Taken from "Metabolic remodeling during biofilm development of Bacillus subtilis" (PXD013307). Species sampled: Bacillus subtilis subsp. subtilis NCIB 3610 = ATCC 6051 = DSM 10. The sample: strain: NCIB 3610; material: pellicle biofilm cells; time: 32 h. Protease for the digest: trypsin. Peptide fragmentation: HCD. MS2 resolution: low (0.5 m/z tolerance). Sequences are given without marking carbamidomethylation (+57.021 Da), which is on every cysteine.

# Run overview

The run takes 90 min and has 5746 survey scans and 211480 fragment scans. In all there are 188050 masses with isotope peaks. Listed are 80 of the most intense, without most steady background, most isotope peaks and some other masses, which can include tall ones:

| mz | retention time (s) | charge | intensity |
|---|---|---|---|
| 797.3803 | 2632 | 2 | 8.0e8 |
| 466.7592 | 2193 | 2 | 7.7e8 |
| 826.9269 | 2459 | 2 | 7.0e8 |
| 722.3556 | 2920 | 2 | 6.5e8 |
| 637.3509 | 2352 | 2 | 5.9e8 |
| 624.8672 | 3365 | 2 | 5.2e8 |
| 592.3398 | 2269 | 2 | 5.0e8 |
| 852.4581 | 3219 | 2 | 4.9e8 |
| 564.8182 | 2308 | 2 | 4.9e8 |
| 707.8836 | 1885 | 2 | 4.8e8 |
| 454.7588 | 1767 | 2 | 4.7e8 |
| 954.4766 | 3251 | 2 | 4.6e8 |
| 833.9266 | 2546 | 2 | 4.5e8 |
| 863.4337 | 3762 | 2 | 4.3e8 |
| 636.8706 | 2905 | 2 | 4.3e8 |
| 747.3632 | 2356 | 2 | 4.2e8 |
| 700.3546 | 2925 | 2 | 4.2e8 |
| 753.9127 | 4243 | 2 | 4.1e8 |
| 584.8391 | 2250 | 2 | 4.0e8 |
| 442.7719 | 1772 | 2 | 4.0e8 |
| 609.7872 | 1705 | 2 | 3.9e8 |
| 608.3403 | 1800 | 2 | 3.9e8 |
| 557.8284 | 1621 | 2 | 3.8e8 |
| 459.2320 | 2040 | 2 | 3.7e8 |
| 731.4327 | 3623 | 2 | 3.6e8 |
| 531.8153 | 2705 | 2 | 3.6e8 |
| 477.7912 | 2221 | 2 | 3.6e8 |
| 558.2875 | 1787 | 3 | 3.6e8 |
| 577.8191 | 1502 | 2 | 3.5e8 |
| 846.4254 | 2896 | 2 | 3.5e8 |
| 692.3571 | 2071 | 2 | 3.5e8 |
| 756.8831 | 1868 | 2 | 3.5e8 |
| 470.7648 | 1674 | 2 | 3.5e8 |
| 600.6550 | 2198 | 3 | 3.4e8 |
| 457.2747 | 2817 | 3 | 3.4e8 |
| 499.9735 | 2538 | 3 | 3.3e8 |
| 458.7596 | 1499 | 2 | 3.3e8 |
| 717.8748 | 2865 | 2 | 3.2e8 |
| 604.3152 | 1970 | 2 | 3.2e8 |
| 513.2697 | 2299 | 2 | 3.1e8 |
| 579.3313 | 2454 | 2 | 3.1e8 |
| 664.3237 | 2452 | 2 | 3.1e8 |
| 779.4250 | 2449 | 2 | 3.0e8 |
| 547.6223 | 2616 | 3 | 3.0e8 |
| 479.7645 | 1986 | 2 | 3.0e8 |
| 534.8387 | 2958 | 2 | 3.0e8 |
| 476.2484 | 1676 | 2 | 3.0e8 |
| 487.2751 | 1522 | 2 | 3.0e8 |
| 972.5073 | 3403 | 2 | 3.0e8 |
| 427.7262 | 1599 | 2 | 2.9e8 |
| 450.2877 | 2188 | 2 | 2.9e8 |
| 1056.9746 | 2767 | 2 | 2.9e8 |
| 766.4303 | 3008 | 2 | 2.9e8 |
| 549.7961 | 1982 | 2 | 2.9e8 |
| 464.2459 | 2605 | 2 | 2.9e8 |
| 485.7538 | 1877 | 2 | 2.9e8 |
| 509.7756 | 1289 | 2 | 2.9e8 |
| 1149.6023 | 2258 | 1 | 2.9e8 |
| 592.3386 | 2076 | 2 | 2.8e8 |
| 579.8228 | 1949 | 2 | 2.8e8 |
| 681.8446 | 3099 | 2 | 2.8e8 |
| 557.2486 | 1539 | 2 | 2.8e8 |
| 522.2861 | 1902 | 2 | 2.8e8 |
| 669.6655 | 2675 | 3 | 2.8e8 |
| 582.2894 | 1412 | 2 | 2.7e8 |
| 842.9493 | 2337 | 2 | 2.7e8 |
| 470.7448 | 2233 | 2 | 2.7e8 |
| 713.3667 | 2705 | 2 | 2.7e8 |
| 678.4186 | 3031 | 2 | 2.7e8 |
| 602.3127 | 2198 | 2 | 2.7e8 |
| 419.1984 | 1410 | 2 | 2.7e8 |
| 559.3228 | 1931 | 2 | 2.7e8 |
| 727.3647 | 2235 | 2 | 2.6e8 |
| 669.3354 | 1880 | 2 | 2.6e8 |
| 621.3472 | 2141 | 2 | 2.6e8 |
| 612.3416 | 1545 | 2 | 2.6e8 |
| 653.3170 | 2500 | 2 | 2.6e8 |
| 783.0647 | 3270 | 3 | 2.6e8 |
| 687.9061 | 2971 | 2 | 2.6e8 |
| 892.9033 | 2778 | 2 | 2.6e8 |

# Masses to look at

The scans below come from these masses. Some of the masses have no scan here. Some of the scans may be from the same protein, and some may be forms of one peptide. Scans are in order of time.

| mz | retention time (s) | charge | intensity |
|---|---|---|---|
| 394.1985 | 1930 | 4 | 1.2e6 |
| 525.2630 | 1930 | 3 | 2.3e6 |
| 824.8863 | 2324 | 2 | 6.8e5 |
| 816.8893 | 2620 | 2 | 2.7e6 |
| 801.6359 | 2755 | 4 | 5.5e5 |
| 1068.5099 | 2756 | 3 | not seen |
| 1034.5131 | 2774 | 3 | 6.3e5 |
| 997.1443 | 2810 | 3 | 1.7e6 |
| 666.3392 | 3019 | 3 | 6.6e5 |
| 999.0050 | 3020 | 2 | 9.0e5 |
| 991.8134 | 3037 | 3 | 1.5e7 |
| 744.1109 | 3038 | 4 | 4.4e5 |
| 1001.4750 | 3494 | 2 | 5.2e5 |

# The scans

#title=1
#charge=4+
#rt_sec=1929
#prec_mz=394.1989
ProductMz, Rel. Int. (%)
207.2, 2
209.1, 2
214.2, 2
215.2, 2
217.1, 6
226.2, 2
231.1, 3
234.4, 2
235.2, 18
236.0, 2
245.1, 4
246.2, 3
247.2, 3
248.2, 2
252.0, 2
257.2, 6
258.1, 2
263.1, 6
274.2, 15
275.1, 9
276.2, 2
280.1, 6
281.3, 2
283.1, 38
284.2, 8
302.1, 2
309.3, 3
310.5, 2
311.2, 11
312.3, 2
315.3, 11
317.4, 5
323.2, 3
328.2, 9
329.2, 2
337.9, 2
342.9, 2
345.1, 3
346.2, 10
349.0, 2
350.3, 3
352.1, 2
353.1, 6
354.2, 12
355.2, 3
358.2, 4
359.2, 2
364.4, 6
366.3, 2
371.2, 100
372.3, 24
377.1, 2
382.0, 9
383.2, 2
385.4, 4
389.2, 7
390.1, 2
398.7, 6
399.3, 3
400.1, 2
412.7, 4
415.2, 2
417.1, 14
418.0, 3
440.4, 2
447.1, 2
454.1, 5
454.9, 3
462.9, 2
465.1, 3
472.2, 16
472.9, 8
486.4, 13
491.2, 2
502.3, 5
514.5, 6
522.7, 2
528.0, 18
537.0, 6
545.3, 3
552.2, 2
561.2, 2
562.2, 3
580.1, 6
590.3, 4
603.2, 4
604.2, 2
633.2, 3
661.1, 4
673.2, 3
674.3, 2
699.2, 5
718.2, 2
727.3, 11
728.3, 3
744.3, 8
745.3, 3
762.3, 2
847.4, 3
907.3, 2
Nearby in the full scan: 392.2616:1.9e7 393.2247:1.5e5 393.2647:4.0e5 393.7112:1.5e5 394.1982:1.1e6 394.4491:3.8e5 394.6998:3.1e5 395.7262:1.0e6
Call: FYAAHHPFTMPVR
Probability: 0.99
Other candidates: none found
Peak assignments: [(274.2, "y2"), (283.1, "a2"), (311.2, "b2"), (354.2, "y3-NH3 or a3"), (371.2, "y3"), (372.3, "y3 isotope"), (486.4, "b8++"), (502.3, "y4"), (528.0, "b9-H2O++"), (590.3, "b5"), (603.2, "y5"), (604.2, "y5 isotope"), (727.3, "b6"), (728.3, "b6 isotope"), (847.4, "y7")]

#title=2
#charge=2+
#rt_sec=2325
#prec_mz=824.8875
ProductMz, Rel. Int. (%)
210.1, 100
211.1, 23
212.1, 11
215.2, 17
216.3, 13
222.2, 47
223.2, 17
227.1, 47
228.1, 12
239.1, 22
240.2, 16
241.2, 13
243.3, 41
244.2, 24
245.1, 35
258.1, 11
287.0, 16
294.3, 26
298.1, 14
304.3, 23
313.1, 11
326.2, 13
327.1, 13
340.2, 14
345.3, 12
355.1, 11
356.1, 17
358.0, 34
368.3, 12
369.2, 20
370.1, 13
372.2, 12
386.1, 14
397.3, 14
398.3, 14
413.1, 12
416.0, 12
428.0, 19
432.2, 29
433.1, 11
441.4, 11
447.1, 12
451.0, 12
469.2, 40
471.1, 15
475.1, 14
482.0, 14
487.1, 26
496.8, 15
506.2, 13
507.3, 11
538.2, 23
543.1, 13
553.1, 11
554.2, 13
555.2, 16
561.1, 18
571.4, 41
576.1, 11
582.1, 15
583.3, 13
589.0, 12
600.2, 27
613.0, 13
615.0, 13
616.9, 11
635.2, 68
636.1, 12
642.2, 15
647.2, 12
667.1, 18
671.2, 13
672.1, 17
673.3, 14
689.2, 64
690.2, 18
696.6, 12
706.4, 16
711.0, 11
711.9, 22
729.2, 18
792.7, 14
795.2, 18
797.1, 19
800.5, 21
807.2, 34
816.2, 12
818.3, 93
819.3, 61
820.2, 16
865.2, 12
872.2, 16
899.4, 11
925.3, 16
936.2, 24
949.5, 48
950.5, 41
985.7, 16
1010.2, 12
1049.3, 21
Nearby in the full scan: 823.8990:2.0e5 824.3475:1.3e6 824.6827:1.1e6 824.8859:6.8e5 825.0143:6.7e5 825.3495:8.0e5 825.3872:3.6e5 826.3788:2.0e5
Call: EDLELIETAPEDM(ox)K
Probability: 0.99
Other candidates: none found
Peak assignments: [(227.1, "b2-H2O"), (245.1, "b2"), (358.0, "b3"), (469.2, "b4-H2O or y8++"), (487.1, "b4"), (538.2, "y4"), (600.2, "b5"), (635.2, "y5"), (636.1, "y5 isotope"), (706.4, "y6"), (807.2, "y7"), (925.3, "b8-H2O"), (936.2, "y8"), (1049.3, "y9")]

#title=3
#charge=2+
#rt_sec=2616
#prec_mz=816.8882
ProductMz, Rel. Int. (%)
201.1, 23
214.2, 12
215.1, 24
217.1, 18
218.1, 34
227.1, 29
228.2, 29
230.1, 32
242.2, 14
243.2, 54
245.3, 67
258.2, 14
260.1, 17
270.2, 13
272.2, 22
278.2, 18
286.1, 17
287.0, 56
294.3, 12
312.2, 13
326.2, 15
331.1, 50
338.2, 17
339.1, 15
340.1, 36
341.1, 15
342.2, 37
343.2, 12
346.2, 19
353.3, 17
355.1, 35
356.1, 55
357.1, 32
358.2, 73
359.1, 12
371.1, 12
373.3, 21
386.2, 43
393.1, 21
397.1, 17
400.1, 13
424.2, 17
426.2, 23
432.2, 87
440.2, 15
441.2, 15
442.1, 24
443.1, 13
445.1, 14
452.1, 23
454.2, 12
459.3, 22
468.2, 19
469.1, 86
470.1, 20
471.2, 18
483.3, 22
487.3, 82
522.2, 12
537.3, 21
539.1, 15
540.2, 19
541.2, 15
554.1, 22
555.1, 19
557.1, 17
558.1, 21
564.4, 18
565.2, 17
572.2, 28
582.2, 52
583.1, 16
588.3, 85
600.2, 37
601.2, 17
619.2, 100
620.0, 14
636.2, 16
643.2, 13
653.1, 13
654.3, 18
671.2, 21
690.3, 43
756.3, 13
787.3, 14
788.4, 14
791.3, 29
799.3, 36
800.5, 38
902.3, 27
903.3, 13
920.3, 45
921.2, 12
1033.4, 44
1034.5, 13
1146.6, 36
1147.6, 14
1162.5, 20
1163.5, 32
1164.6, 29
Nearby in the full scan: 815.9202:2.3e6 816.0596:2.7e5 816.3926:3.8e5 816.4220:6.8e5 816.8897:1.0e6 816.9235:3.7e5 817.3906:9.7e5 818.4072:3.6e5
Compared with scan 2, the neutral mass is about 16.00 Da lighter. Recurring here: that scan's b2, b3, b4 and b5. Moved by the same mass: scan 2's y4 to 522.2, y5 to 619.2, y6 to 690.3, y7 to 791.3, y8 to 920.3.
Call: EDLELIETAPEDMK
Probability: 0.99
Other candidates: none found
Peak assignments: [(217.1, "a2"), (227.1, "b2-H2O"), (245.3, "b2"), (260.1, "y2-H2O"), (278.2, "y2"), (340.1, "b3-H2O"), (358.2, "b3"), (359.1, "b3 isotope"), (393.1, "y3"), (469.1, "b4-H2O"), (470.1, "b4-H2O isotope"), (487.3, "b4"), (522.2, "y4"), (572.2, "a5"), (582.2, "b5-H2O"), (583.1, "b5-H2O isotope"), (600.2, "b5"), (601.2, "b5 isotope"), (619.2, "y5"), (620.0, "y5 isotope"), (690.3, "y6"), (791.3, "y7"), (920.3, "y8"), (921.2, "y8 isotope"), (1033.4, "y9"), (1034.5, "y9 isotope"), (1146.6, "y10"), (1147.6, "y10 isotope")]

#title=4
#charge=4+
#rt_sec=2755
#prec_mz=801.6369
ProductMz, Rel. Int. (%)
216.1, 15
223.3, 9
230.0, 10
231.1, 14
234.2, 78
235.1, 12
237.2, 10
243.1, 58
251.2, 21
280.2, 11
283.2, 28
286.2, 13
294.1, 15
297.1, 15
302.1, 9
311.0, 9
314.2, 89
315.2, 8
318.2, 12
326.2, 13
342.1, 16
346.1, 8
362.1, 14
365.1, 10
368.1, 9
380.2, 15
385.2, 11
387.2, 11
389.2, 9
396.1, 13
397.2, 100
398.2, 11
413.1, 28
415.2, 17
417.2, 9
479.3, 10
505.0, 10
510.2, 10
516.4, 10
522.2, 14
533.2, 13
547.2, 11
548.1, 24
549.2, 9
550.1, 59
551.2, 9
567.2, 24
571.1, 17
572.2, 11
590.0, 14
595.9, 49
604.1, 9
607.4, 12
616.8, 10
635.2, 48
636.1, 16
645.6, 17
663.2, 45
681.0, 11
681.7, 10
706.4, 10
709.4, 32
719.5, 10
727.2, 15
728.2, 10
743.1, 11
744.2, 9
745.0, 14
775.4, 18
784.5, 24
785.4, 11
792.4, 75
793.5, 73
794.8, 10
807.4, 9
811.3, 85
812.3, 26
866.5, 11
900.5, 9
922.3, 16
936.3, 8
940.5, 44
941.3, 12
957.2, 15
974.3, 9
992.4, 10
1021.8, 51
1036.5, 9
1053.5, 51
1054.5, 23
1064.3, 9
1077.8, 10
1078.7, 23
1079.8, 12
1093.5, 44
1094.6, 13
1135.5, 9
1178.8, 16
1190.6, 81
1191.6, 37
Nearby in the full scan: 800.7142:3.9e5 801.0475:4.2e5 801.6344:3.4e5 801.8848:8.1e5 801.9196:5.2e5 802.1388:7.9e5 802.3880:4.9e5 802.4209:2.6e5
Relative to scan 2, the neutral mass is about 1554.76 Da heavier. Recurring here: scan 2's y5, y6, y7 and y8.
Call: FYAAHHPFTMPVREDLELIETAPEDM(ox)K
Probability: 0.99
Other candidates: none found
Peak assignments: [(283.2, "a2"), (294.1, "y2"), (311.0, "b2"), (635.2, "y5"), (636.1, "y5 isotope"), (706.4, "y6"), (709.4, "b6-H2O"), (727.2, "b6"), (807.4, "y7"), (900.5, "b15++"), (936.3, "y8"), (957.2, "b16++"), (1021.8, "b17++"), (1190.6, "y20++")]

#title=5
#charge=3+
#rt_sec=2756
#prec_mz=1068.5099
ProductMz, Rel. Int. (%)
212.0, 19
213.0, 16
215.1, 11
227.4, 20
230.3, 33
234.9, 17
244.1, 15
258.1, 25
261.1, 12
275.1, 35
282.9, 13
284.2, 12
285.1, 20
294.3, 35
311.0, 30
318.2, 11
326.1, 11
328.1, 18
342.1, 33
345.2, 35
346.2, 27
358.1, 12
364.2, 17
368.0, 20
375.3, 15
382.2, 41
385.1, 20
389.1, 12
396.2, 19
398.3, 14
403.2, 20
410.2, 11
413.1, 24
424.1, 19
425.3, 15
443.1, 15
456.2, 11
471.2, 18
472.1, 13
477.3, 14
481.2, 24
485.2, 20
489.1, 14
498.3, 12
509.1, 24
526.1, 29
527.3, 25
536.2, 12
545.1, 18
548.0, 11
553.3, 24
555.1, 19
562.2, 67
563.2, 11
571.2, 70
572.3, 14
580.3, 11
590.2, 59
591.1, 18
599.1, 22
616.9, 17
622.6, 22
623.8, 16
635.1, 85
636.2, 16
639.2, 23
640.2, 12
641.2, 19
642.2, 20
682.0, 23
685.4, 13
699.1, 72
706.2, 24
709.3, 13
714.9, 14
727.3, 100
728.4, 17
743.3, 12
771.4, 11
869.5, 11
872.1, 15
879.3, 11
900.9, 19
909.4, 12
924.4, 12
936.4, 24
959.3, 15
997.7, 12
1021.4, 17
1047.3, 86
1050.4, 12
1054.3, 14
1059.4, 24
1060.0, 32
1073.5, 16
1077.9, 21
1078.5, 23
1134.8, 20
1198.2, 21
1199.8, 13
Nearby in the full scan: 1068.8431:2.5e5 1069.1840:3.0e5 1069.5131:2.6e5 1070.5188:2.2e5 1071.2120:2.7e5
The same neutral mass as scan 4, at another charge and at about the same time. Shared peaks include that scan's b2, b6, b17++, y2, y5, y6 and y8.
Call: FYAAHHPFTMPVREDLELIETAPEDM(ox)K
Probability: 0.90
Other candidates: none found
Peak assignments: [(294.3, "y2"), (311.0, "b2"), (364.2, "b6++ or b3-H2O"), (382.2, "b3"), (562.2, "b14+++ or a5"), (590.2, "b5"), (591.1, "b5 isotope"), (635.1, "y5"), (636.2, "y5 isotope"), (706.2, "y6"), (727.3, "b6"), (728.4, "b6 isotope"), (936.4, "y8"), (1021.4, "b17++"), (1077.9, "b18++"), (1134.8, "b19++")]

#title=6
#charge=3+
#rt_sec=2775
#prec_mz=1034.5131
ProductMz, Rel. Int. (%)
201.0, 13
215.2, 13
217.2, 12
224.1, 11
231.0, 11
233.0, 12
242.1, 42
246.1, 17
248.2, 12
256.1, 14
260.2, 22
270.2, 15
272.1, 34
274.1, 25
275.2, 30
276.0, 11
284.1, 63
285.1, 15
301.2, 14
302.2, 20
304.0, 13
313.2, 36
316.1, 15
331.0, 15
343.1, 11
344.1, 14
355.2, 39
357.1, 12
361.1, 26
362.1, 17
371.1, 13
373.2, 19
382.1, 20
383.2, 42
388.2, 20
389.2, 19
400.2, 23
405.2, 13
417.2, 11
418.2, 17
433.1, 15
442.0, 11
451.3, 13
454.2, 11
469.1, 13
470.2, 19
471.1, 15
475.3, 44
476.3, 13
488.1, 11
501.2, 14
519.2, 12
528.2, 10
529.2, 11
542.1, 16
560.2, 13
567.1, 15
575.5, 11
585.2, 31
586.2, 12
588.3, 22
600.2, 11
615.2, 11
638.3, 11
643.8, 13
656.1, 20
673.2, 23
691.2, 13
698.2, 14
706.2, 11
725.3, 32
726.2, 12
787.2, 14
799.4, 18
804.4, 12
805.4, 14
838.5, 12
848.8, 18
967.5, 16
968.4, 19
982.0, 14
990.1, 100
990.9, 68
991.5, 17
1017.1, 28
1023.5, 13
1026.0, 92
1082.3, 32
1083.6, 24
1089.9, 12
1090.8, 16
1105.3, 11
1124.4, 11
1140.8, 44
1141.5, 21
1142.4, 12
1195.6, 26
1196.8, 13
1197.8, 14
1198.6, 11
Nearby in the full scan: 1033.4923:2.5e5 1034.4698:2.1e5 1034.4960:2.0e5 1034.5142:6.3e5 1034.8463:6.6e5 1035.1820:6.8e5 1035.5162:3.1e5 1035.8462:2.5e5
Call: TASASCLMTEAPGEVSDAQLDELHLSIKK
Probability: 0.99
Other candidates: none found
Peak assignments: [(275.2, "y2"), (331.0, "b4"), (388.2, "y3"), (418.2, "b5"), (475.3, "y4"), (476.3, "y4 isotope"), (588.3, "y5"), (673.2, "b7-H2O"), (691.2, "b7"), (725.3, "y6"), (726.2, "y6 isotope"), (838.5, "y7"), (967.5, "y8"), (990.1, "y18++"), (1026.0, "y19++"), (1082.3, "y9"), (1089.9, "y20++"), (1105.3, "b11-H2O"), (1140.8, "y21++"), (1195.6, "y10"), (1196.8, "y10 isotope")]

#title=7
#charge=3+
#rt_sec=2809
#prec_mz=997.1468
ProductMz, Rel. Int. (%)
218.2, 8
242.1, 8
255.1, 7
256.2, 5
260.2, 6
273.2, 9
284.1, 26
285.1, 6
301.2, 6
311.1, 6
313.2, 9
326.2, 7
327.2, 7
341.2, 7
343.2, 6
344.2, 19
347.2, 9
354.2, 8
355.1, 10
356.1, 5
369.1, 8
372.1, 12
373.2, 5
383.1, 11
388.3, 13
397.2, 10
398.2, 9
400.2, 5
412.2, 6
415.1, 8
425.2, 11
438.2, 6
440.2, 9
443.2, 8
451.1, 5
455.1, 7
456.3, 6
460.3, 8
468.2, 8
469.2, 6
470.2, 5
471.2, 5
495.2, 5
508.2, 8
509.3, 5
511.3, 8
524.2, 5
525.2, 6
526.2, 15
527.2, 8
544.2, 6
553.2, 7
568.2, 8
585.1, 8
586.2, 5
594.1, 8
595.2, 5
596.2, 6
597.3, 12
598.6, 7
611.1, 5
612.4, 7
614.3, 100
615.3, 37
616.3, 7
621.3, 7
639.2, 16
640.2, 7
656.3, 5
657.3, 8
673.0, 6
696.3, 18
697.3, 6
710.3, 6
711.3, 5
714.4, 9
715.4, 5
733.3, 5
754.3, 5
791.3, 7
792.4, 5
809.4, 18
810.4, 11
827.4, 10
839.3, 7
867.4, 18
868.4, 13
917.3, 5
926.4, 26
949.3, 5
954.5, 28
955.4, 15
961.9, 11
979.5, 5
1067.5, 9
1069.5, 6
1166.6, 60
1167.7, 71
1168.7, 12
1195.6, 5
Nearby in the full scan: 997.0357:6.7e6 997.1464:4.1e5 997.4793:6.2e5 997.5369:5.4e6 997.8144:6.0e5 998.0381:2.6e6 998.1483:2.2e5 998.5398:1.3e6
Call: TASASCLM(ox)TEAPGEVSDAQLDELHLSIK
Probability: 0.90
Other candidates: none found
Peak assignments: [(242.1, "b3-H2O or y2-H2O"), (313.2, "b4-H2O"), (347.2, "y3"), (400.2, "b5-H2O"), (460.3, "y4"), (597.3, "y5"), (926.4, "y17++"), (954.5, "y8"), (955.4, "y8 isotope"), (961.9, "b19++ or y18++"), (1067.5, "y9"), (1195.6, "y10")]

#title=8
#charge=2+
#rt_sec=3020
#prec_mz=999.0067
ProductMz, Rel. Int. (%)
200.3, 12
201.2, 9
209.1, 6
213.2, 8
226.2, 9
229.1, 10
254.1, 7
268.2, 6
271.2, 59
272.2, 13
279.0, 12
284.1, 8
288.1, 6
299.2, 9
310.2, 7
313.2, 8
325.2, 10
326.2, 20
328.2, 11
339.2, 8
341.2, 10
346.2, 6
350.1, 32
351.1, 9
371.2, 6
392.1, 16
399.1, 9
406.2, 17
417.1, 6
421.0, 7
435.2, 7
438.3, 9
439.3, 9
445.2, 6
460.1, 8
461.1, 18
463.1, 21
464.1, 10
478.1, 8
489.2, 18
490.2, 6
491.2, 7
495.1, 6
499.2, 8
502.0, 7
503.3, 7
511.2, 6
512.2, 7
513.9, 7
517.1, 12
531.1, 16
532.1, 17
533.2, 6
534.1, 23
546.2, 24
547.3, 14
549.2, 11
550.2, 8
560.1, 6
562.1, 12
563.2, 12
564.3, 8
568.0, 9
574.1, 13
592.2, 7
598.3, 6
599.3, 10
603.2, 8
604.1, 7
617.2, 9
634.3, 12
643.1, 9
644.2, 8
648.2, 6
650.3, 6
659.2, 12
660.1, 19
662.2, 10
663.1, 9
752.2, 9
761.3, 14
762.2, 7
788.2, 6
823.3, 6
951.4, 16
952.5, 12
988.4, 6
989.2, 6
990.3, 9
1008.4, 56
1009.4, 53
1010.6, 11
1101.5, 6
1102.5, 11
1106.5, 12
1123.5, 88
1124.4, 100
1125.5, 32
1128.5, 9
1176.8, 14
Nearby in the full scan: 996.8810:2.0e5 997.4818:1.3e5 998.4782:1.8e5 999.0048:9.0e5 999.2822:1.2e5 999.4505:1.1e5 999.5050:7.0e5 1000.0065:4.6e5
Call: AQAYDLVLN(deam)GYELGGGSIR
Probability: 0.90
Other candidates: none found
Peak assignments: [(254.1, "b3-NH3"), (271.2, "b3"), (288.1, "y2"), (406.2, "a4"), (417.1, "b4-NH3"), (489.2, "y5"), (490.2, "y5 isotope"), (531.1, "b5-H2O"), (532.1, "b5-NH3"), (533.2, "b5-NH3 isotope"), (546.2, "y6"), (549.2, "b5"), (634.3, "a6"), (662.2, "b6"), (761.3, "b7"), (762.2, "b7 isotope"), (788.2, "y8"), (951.4, "y9"), (952.5, "y9 isotope"), (1008.4, "y10"), (1123.5, "y11")]

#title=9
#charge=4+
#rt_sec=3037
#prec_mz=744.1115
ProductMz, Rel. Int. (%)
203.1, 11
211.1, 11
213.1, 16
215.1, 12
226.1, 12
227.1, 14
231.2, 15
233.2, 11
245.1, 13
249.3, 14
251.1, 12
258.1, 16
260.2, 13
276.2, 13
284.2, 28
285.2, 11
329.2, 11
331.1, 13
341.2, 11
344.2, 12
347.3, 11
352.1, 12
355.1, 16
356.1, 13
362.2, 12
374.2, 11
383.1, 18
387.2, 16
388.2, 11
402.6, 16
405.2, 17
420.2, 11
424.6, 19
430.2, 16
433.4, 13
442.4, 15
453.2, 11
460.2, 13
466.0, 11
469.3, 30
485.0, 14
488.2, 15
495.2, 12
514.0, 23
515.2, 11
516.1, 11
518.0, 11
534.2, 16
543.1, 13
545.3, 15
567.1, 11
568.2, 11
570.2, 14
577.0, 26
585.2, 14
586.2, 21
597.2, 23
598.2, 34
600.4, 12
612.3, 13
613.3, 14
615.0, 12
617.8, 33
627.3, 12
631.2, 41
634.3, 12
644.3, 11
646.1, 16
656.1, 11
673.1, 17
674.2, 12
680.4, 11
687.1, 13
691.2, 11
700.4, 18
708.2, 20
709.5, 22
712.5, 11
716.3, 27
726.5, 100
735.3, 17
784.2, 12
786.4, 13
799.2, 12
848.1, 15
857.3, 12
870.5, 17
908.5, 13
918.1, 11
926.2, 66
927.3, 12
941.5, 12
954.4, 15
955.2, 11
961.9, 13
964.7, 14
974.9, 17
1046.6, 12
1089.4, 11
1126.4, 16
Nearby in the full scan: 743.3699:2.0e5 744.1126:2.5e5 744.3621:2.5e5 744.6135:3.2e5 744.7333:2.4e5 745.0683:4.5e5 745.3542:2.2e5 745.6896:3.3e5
Against scan 7, the neutral mass is about 16.00 Da lighter. Shared peaks include that scan's y3, y4, y5 and y17++.
Call: TASASCLMTEAPGEVSDAQLDELHLSIK
Probability: 0.99
Other candidates: none found
Peak assignments: [(260.2, "y2 or b3"), (331.1, "b4"), (347.3, "y3"), (460.2, "y4"), (597.2, "y5"), (617.8, "y17+++"), (691.2, "b7"), (926.2, "y17++")]

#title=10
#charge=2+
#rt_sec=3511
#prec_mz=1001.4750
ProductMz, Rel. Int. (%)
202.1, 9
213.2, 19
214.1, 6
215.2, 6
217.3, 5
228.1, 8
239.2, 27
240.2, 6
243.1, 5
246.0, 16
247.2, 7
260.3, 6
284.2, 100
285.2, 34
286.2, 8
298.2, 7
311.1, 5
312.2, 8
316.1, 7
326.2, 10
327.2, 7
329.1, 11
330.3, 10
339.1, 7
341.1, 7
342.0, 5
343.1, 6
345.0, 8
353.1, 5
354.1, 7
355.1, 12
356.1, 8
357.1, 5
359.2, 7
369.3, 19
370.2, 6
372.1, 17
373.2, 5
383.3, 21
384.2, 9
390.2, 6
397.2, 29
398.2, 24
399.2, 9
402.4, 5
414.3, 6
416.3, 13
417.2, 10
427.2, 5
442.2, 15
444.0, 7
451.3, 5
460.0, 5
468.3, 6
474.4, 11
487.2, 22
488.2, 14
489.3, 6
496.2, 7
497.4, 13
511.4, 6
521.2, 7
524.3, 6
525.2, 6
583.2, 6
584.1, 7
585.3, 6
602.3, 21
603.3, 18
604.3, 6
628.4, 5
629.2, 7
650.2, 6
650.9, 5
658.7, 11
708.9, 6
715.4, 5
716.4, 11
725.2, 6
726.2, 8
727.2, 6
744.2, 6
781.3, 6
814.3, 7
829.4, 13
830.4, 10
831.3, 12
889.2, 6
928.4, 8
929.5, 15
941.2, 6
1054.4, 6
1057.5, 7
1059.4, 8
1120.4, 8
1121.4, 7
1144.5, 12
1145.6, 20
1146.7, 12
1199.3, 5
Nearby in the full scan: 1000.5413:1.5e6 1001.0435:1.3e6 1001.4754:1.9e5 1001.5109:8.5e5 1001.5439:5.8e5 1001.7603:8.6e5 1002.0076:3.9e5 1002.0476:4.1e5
Call: not identified

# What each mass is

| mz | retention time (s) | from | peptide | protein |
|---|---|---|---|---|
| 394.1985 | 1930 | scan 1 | FYAAHHPFTMPVR | aspS |
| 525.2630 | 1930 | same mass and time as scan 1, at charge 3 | FYAAHHPFTMPVR | aspS |
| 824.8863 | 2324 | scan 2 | EDLELIETAPEDM(ox)K | aspS |
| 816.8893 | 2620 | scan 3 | EDLELIETAPEDMK | aspS |
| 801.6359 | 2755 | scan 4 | FYAAHHPFTMPVREDLELIETAPEDM(ox)K | aspS |
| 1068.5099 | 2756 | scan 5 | FYAAHHPFTMPVREDLELIETAPEDM(ox)K | aspS |
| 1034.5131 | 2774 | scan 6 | TASASCLMTEAPGEVSDAQLDELHLSIKK | aspS |
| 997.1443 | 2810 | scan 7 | TASASCLM(ox)TEAPGEVSDAQLDELHLSIK | aspS |
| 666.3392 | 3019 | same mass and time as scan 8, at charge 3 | AQAYDLVLN(deam)GYELGGGSIR | aspS |
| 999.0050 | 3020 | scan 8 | AQAYDLVLN(deam)GYELGGGSIR | aspS |
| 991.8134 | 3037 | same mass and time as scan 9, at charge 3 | TASASCLMTEAPGEVSDAQLDELHLSIK | aspS |
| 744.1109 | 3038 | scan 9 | TASASCLMTEAPGEVSDAQLDELHLSIK | aspS |
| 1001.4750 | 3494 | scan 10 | unassigned | - |

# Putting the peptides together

- Scans 1, 2, 3, 4, 5, 6, 7, 8 and 9: 6 peptides of Aspartate--tRNA(Asp/Asn) ligase (aspS, O32038). These scans cover residues 447-492 and 560-588 of its 592 residues.